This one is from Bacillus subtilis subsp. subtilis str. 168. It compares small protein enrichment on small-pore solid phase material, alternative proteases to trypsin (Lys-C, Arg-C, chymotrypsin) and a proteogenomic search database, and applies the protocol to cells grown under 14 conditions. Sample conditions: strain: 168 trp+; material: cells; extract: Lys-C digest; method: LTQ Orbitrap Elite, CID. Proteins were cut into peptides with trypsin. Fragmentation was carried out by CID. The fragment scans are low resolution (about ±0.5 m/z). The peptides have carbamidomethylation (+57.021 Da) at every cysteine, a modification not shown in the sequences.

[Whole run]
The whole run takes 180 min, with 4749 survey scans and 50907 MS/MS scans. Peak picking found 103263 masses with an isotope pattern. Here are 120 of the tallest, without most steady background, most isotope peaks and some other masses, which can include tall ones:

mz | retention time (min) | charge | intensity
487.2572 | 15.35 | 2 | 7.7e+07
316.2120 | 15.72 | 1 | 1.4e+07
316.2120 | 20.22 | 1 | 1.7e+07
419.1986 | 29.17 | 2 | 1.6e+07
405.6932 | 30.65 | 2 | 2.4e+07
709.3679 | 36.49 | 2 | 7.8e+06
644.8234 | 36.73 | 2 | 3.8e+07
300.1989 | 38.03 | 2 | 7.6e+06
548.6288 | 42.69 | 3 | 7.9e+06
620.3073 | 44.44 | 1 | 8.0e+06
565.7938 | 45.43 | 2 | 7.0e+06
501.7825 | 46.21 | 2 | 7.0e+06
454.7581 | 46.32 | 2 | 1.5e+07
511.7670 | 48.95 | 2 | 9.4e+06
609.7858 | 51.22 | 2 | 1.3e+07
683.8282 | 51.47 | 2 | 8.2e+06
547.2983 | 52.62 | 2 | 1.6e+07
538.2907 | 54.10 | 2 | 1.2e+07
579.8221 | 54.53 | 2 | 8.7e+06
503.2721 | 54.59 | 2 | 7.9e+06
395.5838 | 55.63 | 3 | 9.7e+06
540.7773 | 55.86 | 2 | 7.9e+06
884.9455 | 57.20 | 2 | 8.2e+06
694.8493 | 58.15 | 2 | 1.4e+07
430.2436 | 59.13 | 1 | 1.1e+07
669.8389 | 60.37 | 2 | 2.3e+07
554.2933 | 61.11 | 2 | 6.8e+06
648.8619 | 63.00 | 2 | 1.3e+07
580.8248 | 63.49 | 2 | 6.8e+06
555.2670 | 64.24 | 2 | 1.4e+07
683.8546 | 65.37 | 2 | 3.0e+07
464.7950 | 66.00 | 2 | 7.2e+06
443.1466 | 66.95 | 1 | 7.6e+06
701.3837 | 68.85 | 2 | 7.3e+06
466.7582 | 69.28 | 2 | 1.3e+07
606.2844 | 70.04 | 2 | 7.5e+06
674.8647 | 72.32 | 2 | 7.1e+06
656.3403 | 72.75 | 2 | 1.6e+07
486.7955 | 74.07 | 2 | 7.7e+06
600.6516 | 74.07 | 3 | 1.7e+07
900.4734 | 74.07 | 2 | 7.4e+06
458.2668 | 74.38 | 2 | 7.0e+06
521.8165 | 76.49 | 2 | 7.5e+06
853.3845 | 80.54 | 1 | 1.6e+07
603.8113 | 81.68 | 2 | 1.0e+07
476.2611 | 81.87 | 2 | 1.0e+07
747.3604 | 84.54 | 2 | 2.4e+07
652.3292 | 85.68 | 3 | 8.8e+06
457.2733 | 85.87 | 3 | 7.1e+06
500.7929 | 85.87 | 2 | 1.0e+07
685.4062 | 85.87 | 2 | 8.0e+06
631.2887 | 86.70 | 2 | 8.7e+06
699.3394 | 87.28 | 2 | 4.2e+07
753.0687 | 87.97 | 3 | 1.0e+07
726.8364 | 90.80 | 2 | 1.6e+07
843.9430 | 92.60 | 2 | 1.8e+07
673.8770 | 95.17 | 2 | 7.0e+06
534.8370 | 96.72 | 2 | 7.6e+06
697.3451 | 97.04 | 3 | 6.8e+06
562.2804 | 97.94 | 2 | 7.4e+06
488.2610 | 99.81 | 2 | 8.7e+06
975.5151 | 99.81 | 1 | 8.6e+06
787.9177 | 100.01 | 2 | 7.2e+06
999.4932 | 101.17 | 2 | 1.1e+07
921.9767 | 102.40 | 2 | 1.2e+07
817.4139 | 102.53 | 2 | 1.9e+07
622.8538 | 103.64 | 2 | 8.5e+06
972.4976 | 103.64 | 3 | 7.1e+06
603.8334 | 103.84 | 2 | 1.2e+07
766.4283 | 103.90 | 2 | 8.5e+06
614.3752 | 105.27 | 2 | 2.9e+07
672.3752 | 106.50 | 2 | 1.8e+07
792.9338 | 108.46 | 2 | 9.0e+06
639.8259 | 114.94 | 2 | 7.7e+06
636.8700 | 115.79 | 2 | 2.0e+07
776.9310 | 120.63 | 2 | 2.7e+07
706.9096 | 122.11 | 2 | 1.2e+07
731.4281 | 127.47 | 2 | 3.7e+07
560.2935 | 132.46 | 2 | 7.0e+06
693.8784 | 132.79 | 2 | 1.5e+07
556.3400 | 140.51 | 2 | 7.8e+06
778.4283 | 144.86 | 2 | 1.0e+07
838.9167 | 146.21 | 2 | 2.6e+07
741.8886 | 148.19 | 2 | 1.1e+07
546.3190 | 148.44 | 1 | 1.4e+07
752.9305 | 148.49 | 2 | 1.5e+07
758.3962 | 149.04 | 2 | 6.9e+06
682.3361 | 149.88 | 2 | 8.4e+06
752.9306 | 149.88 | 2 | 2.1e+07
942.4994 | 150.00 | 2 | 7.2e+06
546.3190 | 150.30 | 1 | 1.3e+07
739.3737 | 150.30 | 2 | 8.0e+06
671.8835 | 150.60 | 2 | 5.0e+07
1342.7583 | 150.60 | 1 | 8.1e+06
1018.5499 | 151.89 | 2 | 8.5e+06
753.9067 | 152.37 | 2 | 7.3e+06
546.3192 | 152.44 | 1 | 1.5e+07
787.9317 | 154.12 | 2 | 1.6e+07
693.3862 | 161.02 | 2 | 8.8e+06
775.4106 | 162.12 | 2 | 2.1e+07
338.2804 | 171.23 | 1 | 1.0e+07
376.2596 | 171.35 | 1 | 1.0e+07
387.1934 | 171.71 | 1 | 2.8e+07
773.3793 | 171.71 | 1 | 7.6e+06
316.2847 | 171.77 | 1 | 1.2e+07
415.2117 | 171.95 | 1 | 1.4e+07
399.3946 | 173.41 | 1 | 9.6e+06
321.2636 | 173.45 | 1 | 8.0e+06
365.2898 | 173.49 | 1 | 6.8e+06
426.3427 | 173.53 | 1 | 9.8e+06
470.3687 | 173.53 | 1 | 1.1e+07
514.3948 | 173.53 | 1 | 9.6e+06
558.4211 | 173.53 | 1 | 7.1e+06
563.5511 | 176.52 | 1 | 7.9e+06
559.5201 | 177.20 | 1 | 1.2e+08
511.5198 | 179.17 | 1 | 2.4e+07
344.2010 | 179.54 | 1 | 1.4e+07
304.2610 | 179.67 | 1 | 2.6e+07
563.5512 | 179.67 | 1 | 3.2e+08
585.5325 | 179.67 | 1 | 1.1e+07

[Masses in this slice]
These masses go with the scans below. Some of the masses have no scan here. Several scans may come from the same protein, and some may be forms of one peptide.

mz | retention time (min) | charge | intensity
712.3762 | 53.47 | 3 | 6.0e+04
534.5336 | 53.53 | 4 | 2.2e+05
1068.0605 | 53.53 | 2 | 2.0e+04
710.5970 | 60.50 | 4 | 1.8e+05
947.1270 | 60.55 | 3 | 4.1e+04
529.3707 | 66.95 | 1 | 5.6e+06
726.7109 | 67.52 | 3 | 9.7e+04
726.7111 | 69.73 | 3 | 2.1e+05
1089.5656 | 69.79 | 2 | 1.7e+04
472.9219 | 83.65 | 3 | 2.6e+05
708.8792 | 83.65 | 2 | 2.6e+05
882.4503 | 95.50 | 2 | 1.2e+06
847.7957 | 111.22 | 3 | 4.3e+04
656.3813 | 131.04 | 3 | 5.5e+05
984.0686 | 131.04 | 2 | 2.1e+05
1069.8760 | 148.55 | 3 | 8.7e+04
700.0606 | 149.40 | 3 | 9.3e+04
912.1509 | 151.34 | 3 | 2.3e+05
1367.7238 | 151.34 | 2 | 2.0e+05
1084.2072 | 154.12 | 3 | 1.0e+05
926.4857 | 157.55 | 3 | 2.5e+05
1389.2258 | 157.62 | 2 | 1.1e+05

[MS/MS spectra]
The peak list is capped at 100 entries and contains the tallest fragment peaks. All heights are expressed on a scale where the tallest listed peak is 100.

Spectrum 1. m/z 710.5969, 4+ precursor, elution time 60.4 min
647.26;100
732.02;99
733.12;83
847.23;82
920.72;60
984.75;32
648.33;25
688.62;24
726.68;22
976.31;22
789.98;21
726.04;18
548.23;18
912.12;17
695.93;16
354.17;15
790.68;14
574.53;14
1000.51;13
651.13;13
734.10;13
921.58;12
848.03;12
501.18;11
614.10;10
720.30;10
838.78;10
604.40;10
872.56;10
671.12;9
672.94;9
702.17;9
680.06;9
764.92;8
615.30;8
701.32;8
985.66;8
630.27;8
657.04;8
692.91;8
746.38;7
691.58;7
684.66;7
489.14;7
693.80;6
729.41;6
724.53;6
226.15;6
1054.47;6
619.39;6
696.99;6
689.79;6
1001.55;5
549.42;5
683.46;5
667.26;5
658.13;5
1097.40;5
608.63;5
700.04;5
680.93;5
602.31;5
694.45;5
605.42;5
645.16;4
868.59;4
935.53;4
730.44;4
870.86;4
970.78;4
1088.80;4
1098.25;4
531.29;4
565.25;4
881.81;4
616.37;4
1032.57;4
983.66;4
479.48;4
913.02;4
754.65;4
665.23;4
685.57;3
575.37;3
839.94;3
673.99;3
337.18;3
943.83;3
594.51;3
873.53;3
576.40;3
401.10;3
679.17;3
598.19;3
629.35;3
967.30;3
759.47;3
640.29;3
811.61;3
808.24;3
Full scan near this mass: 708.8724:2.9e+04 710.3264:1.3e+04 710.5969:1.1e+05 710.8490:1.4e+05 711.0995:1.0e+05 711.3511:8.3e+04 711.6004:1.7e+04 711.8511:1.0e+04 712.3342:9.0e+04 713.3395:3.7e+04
Rank 1: [Carbamyl]-HGYFVPQQFNNPSNPEIHRQTTGK - long shot, 35%
From: Cysteine synthase (cysK, P37887), if the peptide is right
Assignments:
ion	m/z
y14++	789.98
y15++	847.23
y16++	920.72
y16+++	614.10
y17++	984.75
y19+++	732.02
y20+++	764.92
b3	401.10
b4	548.23
b5	647.26
b7	872.56
b8	1000.51
b9++	574.53
b11++	688.62
b4 M+1	549.42
b5 M+1	648.33
b7 M+1	873.53
b8 M+1	1001.55

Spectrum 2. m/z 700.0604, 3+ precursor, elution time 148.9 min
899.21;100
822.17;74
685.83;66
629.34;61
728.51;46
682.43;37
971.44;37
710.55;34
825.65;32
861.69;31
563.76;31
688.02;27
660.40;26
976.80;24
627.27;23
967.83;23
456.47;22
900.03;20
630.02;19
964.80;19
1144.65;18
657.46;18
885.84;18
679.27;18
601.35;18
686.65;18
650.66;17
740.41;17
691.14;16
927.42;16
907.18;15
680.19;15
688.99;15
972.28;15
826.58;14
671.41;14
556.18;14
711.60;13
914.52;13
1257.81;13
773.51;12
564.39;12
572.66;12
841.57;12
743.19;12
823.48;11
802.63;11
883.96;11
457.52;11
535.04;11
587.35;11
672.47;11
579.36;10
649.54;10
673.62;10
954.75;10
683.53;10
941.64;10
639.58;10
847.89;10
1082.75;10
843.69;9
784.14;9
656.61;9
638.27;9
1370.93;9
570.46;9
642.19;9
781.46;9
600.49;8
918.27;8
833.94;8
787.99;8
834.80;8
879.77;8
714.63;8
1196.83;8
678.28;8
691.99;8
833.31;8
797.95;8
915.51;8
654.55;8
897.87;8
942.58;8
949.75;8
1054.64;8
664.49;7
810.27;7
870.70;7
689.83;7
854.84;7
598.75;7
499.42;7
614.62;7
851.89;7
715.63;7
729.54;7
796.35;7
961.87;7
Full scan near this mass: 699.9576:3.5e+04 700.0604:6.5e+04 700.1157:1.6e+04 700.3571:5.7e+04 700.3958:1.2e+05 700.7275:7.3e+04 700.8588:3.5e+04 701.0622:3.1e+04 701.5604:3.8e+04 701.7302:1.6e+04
Rank 1: [Carbamyl]-MVRVANSITELIGNTPIVK - likely, 75%
From: Cysteine synthase (cysK, P37887), if the peptide is right
Assignments:
ion	m/z
y4	456.47
y6	671.41
y7	728.51
y8	841.57
y9	954.75
y12++	649.54
b5	600.49
b8	914.52
b10	1144.65
b11	1257.81
b11++	629.34
b12	1370.93
b12++	685.83
b15++	822.17
b16++	870.70
b18++	976.80
y6-NH3	654.55
b9-H2O++	499.42
b10-H2O++	563.76
b16-H2O++	861.69
b13++ or b6	714.63
y7 M+1	729.54
b8 M+1	915.51

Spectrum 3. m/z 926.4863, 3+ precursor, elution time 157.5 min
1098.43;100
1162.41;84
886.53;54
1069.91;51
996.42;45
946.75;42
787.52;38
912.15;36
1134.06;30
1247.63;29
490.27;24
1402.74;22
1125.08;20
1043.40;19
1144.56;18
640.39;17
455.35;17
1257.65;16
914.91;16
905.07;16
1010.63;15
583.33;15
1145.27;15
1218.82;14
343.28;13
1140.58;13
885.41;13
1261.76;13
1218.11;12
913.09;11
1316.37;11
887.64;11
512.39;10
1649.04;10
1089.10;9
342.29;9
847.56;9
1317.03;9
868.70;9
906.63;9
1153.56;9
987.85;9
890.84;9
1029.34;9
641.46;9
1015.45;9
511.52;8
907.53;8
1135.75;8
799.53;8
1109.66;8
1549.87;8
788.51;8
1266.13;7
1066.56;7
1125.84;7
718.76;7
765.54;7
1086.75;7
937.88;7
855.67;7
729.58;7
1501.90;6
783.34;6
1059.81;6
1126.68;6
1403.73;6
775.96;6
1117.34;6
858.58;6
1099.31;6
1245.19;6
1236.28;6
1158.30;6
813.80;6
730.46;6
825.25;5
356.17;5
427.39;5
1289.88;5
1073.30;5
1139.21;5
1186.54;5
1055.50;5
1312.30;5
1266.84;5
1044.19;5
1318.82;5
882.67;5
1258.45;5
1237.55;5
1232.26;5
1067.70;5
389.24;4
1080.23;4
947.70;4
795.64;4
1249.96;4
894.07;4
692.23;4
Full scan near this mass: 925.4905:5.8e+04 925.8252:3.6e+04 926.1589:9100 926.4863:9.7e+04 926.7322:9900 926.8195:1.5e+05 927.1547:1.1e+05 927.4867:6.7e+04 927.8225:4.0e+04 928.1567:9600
Rank 1: [Carbamyl]-IQGIGAGFVPDILNTEVYDEIFPVK - very likely, 90%
From: Cysteine synthase (cysK, P37887)
Assignments:
ion	m/z
y3	343.28
y4	490.27
y7	847.56
y8	1010.63
y9	1109.66
y16++	946.75
y17++	996.42
y18++	1069.91
y19++	1098.43
y20++	1134.06
y21++	1162.41
y22++	1218.82
y23++	1247.63
b3	342.29
b4	455.35
b5	512.39
b6	583.33
b7	640.39
b8	787.52
b9	886.53
b21++	1144.56
b22++	1218.11
b23++	1266.84
b24++	1316.37
y19-H2O++	1089.10
b21-H2O++	1135.75
b23-H2O++	1257.65
b7 M+1	641.46
b8 M+1	788.51
b9 M+1	887.64

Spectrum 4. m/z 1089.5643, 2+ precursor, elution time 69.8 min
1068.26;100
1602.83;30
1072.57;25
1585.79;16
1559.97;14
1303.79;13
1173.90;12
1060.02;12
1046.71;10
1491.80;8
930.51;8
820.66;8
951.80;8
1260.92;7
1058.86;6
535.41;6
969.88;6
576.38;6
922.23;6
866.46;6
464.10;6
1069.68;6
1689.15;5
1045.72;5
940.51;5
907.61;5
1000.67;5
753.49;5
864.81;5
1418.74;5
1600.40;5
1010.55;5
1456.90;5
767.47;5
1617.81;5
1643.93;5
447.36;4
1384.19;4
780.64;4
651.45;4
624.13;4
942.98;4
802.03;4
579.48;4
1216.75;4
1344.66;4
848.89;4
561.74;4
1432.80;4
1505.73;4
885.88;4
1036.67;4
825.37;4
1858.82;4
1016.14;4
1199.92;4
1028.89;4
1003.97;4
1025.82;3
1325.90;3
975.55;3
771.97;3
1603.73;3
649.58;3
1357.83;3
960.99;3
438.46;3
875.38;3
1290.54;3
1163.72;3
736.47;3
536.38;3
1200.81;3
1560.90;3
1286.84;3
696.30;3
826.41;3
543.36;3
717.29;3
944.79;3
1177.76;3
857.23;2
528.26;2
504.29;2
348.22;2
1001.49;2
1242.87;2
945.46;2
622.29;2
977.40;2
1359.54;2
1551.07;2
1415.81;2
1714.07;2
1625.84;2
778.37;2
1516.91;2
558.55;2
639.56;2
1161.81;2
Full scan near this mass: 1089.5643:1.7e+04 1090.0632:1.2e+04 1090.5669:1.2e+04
Rank 1: IYAVEPSDSPVLSGGK[Carbamyl]PGPHK - very likely, 85%
From: Cysteine synthase (cysK, P37887)
Assignments:
ion	m/z
y5	535.41
y9	907.61
y12	1216.75
y13	1303.79
y14	1418.74
y15++	753.49
y16	1602.83
y16++	802.03
y17++	866.46
b3	348.22
b4	447.36
b5	576.38
b8	875.38
b14	1415.81
b16	1643.93
y13-NH3	1286.84
y16-NH3	1585.79
b16-H2O	1625.84
y5 M+1	536.38
y16 M+1	1603.73

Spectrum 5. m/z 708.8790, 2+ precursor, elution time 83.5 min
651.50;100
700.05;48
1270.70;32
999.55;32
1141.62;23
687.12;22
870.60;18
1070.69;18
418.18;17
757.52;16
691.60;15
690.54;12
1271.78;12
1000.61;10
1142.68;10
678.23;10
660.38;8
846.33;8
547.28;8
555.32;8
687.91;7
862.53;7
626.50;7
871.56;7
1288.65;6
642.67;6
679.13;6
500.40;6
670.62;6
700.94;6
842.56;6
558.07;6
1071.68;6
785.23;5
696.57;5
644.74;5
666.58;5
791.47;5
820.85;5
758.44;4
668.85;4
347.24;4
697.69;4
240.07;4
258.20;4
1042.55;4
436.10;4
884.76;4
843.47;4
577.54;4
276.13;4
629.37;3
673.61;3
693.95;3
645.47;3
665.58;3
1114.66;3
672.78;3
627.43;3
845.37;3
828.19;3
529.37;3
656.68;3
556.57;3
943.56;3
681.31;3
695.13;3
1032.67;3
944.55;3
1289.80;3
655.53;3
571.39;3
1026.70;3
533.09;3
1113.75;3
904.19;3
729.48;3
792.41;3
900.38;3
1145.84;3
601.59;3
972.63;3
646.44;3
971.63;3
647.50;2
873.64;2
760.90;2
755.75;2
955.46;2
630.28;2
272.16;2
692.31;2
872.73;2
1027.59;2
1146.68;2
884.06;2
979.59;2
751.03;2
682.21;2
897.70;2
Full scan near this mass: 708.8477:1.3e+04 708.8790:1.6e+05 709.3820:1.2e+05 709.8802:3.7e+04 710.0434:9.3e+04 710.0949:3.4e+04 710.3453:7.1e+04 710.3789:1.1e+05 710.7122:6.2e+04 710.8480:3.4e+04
Rank 1: DRIGLAMIEAAEK - near certain, 99%
From: Cysteine synthase (cysK, P37887)
Assignments:
ion	m/z
y2	276.13
y3	347.24
y4	418.18
y5	547.28
y6	660.38
y7	791.47
y8	862.53
y10	1032.67
y12++	651.50
b2	272.16
b5	555.32
b6	626.50
b7	757.52
b8	870.60
b9	999.55
b10	1070.69
b11	1141.62
b12	1270.70
y2-H2O	258.20
precursor-H2O++	700.05
b6 M+1	627.43
b7 M+1	758.44
y7 M+1	792.41
b8 M+1	871.56
b9 M+1	1000.61
b10 M+1	1071.68
b11 M+1	1142.68
b12 M+1	1271.78

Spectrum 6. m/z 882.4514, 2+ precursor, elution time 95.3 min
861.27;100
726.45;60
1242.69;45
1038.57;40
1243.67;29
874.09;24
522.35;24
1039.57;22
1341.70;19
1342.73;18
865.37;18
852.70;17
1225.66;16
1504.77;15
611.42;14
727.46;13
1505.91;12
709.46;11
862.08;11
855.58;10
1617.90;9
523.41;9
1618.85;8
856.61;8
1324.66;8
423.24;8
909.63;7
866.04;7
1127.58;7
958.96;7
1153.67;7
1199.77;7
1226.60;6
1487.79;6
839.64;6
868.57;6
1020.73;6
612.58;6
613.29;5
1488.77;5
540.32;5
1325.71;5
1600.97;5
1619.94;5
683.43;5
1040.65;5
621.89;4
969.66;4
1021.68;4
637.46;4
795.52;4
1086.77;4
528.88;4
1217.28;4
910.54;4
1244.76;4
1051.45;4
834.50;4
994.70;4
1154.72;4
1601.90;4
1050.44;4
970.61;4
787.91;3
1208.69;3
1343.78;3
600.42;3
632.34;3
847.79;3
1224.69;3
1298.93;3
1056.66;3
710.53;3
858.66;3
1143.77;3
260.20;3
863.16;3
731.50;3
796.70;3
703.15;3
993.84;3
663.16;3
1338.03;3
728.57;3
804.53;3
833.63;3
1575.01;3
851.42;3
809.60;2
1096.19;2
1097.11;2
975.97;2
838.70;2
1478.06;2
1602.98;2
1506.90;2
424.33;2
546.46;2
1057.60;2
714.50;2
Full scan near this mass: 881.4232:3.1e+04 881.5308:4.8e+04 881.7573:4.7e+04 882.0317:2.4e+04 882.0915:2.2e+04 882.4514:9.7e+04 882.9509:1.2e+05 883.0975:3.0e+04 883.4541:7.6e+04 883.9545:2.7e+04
Rank 1: [Carbamyl]-LNRLADENSADVYLK - very likely, 85%
From: Cysteine synthase (cysK, P37887)
Assignments:
ion	m/z
y2	260.20
y3	423.24
y5	637.46
y7	795.52
y9	1038.57
y10	1153.67
b4	540.32
b5	611.42
b6	726.45
b7	855.58
b8	969.66
b9	1056.66
b10	1127.58
b11	1242.69
b12	1341.70
b13	1504.77
b14	1617.90
b6-NH3	709.46
b11-NH3	1225.66
b12-NH3	1324.66
b13-NH3	1487.79
y4 or b4-H2O	522.35
y3 M+1	424.33
b5 M+1	612.58
b6-NH3 M+1	710.53
b6 M+1	727.46
y7 M+1	796.70
b9 M+1	1057.60
y10 M+1	1154.72
b11-NH3 M+1	1226.60
b11 M+1	1243.67
b12-NH3 M+1	1325.71
b12 M+1	1342.73
b13-NH3 M+1	1488.77
b13 M+1	1505.91
b14 M+1	1618.85

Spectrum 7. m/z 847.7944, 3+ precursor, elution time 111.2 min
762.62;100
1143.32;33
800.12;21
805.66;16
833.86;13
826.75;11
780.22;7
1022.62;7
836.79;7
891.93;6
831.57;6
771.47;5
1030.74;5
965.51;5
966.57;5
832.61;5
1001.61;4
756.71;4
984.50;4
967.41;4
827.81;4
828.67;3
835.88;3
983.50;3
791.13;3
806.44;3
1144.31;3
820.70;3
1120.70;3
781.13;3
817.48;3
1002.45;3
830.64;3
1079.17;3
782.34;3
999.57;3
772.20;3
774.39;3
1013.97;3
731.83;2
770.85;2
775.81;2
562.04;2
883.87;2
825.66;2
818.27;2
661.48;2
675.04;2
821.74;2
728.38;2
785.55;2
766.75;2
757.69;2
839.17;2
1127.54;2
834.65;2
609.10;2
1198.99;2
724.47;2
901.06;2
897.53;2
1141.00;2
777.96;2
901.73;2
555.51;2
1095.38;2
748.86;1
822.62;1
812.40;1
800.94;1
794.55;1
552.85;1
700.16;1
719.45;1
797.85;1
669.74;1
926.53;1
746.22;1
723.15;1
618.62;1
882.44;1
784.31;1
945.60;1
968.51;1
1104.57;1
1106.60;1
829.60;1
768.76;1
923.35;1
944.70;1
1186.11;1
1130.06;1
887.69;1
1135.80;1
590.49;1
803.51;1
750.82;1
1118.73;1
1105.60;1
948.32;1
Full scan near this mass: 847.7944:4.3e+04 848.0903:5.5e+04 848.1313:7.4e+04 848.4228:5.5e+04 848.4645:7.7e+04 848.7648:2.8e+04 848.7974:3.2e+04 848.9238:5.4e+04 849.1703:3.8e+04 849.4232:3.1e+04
Rank 1: [Carbamyl]-LKAGNTIIEPTSGNTGIGLAMVAAAK - long shot, 35%
From: Cysteine synthase (cysK, P37887), if the peptide is right
Assignments:
ion	m/z
y7	661.48
y8	774.39
y9	831.57
y11	1001.61
y11 M+1	1002.45

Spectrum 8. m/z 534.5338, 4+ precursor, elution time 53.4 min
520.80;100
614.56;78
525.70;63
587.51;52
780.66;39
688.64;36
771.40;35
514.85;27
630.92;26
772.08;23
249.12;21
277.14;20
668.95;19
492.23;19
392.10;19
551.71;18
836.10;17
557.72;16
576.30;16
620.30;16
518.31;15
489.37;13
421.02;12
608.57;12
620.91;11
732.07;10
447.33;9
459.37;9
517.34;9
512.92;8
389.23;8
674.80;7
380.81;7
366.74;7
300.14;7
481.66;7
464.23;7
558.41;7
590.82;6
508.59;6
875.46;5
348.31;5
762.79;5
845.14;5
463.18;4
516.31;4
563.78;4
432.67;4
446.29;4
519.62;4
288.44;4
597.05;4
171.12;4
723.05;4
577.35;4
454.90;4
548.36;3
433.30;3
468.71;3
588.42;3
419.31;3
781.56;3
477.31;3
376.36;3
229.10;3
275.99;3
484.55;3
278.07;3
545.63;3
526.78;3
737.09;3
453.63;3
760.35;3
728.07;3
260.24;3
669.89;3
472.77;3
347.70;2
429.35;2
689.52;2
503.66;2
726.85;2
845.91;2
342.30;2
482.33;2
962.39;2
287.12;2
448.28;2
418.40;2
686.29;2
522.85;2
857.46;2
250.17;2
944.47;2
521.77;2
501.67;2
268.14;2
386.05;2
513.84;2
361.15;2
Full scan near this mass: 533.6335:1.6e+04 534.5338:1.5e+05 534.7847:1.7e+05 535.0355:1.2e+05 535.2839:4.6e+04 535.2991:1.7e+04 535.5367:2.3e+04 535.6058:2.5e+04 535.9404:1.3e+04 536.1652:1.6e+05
Relative to scan 4, this peptide measures about 43.01 Da lighter. The peaks in common include that scan's b3, b4, b5 and b8. Moved by the same mass, divided by the ion's charge: scan 4's y15++ to 732.07, y16++ to 780.66.
Rank 1: IYAVEPSDSPVLSGGKPGPHK - near certain, 99%
From: Cysteine synthase (cysK, P37887)
Assignments:
ion	m/z
y10++	489.37
y12++	587.51
y12+++	392.10
y13++	630.92
y14++	688.64
y14+++	459.37
y15++	732.07
y16++	780.66
y16+++	520.80
b2	277.14
b3	348.31
b4	447.33
b5	576.30
b8	875.46
b9	962.39
y5-H2O	517.34
y5-NH3	518.31
y16-H2O++	771.40
y17-H2O++	836.10
a2	249.12
y13+++ or y4-NH3	421.02
b4 M+1	448.28
b5 M+1	577.35

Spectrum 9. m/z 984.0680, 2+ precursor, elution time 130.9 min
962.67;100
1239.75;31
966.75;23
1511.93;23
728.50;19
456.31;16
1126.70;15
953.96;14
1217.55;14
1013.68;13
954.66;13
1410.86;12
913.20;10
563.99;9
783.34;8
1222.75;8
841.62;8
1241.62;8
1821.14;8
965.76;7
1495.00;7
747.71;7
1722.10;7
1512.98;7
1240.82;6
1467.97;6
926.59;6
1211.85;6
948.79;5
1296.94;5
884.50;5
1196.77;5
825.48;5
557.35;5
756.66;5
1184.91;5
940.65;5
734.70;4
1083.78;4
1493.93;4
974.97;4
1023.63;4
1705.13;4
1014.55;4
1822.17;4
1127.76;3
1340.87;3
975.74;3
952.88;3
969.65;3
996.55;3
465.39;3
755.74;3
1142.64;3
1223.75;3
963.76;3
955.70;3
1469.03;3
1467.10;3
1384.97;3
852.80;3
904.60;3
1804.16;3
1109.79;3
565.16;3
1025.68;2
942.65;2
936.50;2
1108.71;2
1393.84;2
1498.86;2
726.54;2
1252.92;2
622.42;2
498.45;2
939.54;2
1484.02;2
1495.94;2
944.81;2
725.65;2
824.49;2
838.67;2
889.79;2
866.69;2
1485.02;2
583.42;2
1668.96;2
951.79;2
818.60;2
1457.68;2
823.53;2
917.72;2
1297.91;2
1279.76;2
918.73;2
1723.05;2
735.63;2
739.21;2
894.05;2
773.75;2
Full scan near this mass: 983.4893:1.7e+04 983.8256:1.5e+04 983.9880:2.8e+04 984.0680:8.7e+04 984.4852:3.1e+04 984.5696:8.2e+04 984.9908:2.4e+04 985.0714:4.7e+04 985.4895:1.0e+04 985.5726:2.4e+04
Rank 1: [Carbamyl]-VRVANSITELIGNTPIVK - very likely, 85%
From: Cysteine synthase (cysK, P37887)
Assignments:
ion	m/z
y4	456.31
y5	557.35
y7	728.50
y8	841.62
y9	954.66
y10	1083.78
y11	1184.91
y13	1384.97
y14	1498.86
y17++	913.20
b5	583.42
b7	783.34
b8	884.50
b9	1013.68
b10	1126.70
b10++	563.99
b11	1239.75
b12	1296.94
b13	1410.86
b14	1511.93
b16	1722.10
b17	1821.14
y8-NH3	824.49
b9-NH3	996.55
b10-H2O	1108.71
b11-NH3	1222.75
b13-NH3	1393.84
b14-H2O	1493.93
b17-NH3	1804.16
y9 M+1	955.70
b9 M+1	1014.55
b10 M+1	1127.76
b11-NH3 M+1	1223.75
b11 M+1	1240.82
b14 M+1	1512.98
b16 M+1	1723.05
b17 M+1	1822.17

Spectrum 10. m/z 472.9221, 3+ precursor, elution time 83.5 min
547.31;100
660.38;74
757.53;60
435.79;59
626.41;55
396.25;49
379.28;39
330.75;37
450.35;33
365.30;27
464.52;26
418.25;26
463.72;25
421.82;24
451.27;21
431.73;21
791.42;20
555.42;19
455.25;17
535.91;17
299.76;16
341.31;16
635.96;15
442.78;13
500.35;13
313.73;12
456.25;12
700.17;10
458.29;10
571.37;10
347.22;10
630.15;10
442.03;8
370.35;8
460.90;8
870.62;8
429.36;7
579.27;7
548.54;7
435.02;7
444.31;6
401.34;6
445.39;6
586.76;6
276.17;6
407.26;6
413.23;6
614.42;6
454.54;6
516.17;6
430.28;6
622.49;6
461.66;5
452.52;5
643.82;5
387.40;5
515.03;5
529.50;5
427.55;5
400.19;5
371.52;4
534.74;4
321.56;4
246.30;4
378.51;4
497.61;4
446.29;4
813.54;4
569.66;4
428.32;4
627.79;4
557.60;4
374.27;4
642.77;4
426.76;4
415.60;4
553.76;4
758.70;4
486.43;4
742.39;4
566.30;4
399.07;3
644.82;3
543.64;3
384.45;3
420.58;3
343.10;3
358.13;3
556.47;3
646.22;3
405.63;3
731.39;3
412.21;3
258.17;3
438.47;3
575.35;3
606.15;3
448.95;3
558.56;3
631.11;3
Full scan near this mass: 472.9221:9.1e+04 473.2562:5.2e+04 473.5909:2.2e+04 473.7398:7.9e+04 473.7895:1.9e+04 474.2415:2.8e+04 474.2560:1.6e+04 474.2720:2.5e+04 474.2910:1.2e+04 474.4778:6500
The same neutral mass as scan 5, at another charge and at about the same time. Recurring here: scan 5's b6, b7, y2, y3, y4, y5, y6 and y7.
Rank 1: DRIGLAMIEAAEK - near certain, 99%
From: Cysteine synthase (cysK, P37887)
Assignments:
ion	m/z
y2	276.17
y3	347.22
y4	418.25
y5	547.31
y6	660.38
y6++	330.75
y7	791.42
y7++	396.25
y8++	431.73
b5	555.42
b6	626.41
b6++	313.73
b7	757.53
b7++	379.28
b8++	435.79
b9++	500.35
b10++	535.91
b11++	571.37
b12++	635.96
b5 M+1	556.47
b7 M+1	758.70

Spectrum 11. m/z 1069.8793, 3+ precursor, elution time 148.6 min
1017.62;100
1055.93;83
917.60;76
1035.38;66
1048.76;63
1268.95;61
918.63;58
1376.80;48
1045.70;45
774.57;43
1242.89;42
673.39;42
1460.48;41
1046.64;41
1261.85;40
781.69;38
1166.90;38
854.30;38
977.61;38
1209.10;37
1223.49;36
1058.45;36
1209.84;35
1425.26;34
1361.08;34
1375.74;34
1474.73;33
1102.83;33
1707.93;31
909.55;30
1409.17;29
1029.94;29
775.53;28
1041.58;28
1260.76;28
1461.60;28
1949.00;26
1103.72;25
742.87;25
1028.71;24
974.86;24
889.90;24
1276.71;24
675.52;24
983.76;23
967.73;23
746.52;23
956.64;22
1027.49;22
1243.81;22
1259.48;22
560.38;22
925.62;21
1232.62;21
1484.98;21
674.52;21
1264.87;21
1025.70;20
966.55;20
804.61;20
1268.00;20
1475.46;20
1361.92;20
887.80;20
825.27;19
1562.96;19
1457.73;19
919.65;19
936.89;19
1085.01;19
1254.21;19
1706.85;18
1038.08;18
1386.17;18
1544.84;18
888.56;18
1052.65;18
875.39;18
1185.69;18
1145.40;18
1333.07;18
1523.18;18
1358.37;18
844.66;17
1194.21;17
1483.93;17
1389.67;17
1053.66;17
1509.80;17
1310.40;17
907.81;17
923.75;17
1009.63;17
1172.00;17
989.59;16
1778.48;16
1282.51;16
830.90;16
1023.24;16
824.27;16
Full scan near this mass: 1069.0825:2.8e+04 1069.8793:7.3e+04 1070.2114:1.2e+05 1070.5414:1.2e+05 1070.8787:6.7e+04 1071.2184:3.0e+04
Rank 1: EIVEQFGDDQLDAFVAGIGTGGTITGAGEVLK - very likely, 90%
From: Cysteine synthase (cysK, P37887)
Assignments:
ion	m/z
y7	673.39
y8	774.57
y9	887.80
y11	1045.70
y12	1102.83
y14	1260.76
y21++	967.73
b6	746.52
b12	1389.67
b15	1706.85
b16++	889.90
b18++	974.86
b28++	1361.08
b29++	1425.26
b30++	1474.73
y11-NH3	1028.71
y13-H2O	1185.69
y7 M+1	674.52
y12 M+1	1103.72

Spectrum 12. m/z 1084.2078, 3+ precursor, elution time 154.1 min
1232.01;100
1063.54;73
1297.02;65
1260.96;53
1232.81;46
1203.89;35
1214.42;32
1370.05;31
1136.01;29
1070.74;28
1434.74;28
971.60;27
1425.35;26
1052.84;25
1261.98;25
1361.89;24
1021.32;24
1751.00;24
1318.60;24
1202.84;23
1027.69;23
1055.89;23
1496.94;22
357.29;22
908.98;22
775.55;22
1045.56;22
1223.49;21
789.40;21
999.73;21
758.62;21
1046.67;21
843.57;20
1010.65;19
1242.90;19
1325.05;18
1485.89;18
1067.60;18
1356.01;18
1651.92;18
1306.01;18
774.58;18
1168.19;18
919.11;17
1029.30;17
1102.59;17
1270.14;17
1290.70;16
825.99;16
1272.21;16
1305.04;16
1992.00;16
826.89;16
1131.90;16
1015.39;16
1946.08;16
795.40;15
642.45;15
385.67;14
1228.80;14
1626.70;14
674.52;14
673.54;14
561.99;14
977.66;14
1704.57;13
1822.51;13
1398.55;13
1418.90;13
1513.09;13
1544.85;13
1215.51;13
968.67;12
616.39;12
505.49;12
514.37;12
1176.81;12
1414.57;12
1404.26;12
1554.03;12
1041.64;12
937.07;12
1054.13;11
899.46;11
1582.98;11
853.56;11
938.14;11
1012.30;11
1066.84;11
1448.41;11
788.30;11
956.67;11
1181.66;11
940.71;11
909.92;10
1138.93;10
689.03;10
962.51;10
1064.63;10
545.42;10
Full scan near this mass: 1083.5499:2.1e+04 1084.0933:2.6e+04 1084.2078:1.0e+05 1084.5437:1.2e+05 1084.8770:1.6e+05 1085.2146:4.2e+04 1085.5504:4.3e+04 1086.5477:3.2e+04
Rank 1: [Carbamyl]-EIVEQFGDDQLDAFVAGIGTGGTITGAGEVLK - toss-up, 40%
From: Cysteine synthase (cysK, P37887), if the peptide is right
Assignments:
ion	m/z
y5	545.42
y6	616.39
y7	673.54
y8	774.58
y11	1045.56
y12	1102.59
y14	1260.96
y26++	1232.01
y27++	1305.04
b4	514.37
b5	642.45
b6	789.40
y10-NH3	971.60
b12-H2O	1414.57
a3	357.29
y14 M+1	1261.98

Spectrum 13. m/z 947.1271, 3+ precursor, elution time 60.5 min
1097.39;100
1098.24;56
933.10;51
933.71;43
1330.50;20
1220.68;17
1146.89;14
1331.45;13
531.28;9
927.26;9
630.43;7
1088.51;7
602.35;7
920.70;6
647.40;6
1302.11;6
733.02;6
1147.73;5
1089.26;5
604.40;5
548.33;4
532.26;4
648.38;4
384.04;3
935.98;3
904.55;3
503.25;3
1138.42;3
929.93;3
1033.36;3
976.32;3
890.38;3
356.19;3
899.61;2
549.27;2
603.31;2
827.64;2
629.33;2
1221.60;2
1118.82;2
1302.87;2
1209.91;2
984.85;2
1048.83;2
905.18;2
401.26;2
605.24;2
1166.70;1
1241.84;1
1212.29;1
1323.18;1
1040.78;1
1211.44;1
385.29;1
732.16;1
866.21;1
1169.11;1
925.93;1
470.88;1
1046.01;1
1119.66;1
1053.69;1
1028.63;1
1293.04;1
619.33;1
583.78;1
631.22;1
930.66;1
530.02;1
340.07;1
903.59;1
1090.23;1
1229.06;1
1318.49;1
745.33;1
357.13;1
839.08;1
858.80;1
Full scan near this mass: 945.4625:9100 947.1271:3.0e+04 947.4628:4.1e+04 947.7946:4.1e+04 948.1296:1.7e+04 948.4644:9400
Rank 1: [Carbamyl]-HGYFVPQQFNNPSNPEIHRQTTGK - likely, 80%
From: Cysteine synthase (cysK, P37887), if the peptide is right
Assignments:
ion	m/z
y7	827.64
y13++	733.02
y16++	920.70
y19++	1097.39
y20++	1146.89
y23++	1330.50
b4	548.33
b5	647.40
b4-NH3	531.28
b5-H2O	629.33
b4-NH3 M+1	532.26

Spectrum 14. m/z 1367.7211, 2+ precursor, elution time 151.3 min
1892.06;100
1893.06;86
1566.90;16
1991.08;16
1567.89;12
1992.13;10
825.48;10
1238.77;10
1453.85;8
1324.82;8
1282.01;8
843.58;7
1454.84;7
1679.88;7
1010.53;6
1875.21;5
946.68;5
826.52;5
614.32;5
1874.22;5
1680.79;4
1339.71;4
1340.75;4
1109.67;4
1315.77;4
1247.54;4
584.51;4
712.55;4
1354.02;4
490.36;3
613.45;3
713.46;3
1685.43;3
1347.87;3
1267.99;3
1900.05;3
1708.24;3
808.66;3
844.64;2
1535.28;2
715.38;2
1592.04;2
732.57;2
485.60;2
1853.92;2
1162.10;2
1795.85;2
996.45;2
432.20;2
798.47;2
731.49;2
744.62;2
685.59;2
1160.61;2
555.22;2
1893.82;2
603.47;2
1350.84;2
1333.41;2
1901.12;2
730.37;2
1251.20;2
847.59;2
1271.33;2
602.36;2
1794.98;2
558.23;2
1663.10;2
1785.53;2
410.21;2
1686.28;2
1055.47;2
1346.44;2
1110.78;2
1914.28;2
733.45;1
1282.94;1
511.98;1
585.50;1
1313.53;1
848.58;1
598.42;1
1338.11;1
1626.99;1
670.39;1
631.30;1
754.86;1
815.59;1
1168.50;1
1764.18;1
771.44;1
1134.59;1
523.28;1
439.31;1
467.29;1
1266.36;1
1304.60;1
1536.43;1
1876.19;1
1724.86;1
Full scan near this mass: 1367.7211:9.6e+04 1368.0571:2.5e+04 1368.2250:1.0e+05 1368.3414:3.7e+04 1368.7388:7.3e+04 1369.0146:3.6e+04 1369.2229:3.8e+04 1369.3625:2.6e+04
Compared with scan 3, this peptide measures about 43.01 Da lighter. The peaks in common include that scan's y4, y8, y9, y16++ and y21++. Moved by the same mass: scan 3's b9 to 843.58.
Rank 1: IQGIGAGFVPDILNTEVYDEIFPVK - near certain, 99%
From: Cysteine synthase (cysK, P37887)
Assignments:
ion	m/z
y4	490.36
y6	732.57
y8	1010.53
y9	1109.67
y10	1238.77
y11	1339.71
y12	1453.85
y13	1566.90
y14	1679.88
y16	1892.06
y16++	946.68
y17	1991.08
y21++	1162.10
b9	843.58
b9-H2O	825.48
b9 M+1	844.64
y9 M+1	1110.78
y11 M+1	1340.75
y12 M+1	1454.84
y13 M+1	1567.89
y14 M+1	1680.79
y16 M+1	1893.06
y17 M+1	1992.13

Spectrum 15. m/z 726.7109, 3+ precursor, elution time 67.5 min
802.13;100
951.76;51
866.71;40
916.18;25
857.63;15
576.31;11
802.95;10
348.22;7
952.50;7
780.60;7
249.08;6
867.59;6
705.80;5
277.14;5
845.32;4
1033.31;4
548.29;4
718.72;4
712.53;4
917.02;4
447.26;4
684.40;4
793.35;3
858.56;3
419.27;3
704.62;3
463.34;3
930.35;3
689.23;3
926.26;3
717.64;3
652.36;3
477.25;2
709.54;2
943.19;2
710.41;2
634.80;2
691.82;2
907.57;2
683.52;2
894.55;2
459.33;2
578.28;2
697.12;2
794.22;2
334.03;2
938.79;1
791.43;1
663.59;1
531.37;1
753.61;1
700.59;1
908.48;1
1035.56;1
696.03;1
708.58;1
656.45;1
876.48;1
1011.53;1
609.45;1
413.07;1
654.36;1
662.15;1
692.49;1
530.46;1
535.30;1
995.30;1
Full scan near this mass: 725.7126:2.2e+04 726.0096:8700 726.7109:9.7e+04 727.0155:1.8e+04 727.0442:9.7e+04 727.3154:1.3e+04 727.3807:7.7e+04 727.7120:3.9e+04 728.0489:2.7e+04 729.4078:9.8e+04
Rank 1: no confident match

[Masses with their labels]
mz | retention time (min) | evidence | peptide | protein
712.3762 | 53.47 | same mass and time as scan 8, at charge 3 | IYAVEPSDSPVLSGGKPGPHK | cysK
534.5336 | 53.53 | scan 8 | IYAVEPSDSPVLSGGKPGPHK | cysK
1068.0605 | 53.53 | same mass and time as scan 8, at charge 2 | IYAVEPSDSPVLSGGKPGPHK | cysK
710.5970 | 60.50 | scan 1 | [Carbamyl]-HGYFVPQQFNNPSNPEIHRQTTGK (only a guess) | cysK, if the peptide is right
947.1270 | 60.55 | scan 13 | [Carbamyl]-HGYFVPQQFNNPSNPEIHRQTTGK (uncertain) | cysK, if the peptide is right
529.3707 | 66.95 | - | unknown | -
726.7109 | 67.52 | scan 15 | unknown | -
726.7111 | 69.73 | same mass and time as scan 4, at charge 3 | IYAVEPSDSPVLSGGK[Carbamyl]PGPHK | cysK
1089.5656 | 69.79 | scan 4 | IYAVEPSDSPVLSGGK[Carbamyl]PGPHK | cysK
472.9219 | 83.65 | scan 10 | DRIGLAMIEAAEK | cysK
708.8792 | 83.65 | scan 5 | DRIGLAMIEAAEK | cysK
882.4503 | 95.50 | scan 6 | [Carbamyl]-LNRLADENSADVYLK | cysK
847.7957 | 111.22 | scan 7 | [Carbamyl]-LKAGNTIIEPTSGNTGIGLAMVAAAK (only a guess) | cysK, if the peptide is right
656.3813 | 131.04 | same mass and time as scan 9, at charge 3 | [Carbamyl]-VRVANSITELIGNTPIVK | cysK
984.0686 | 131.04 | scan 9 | [Carbamyl]-VRVANSITELIGNTPIVK | cysK
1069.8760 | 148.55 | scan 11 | EIVEQFGDDQLDAFVAGIGTGGTITGAGEVLK | cysK
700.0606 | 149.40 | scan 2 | [Carbamyl]-MVRVANSITELIGNTPIVK (uncertain) | cysK, if the peptide is right
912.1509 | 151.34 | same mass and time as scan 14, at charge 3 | IQGIGAGFVPDILNTEVYDEIFPVK | cysK
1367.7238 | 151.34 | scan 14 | IQGIGAGFVPDILNTEVYDEIFPVK | cysK
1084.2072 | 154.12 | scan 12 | [Carbamyl]-EIVEQFGDDQLDAFVAGIGTGGTITGAGEVLK (only a guess) | cysK, if the peptide is right
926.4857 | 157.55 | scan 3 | [Carbamyl]-IQGIGAGFVPDILNTEVYDEIFPVK | cysK
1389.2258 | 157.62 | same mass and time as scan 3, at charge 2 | [Carbamyl]-IQGIGAGFVPDILNTEVYDEIFPVK | cysK

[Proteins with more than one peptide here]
- Scans 3, 4, 5, 6, 8, 9, 10, 11 and 14: 6 peptides of Cysteine synthase (cysK, P37887). These scans cover residues 2-34, 46-58, 161-192 and 200-245 of its 308 residues. Scans 1, 2, 7, 12 and 13 may belong here too.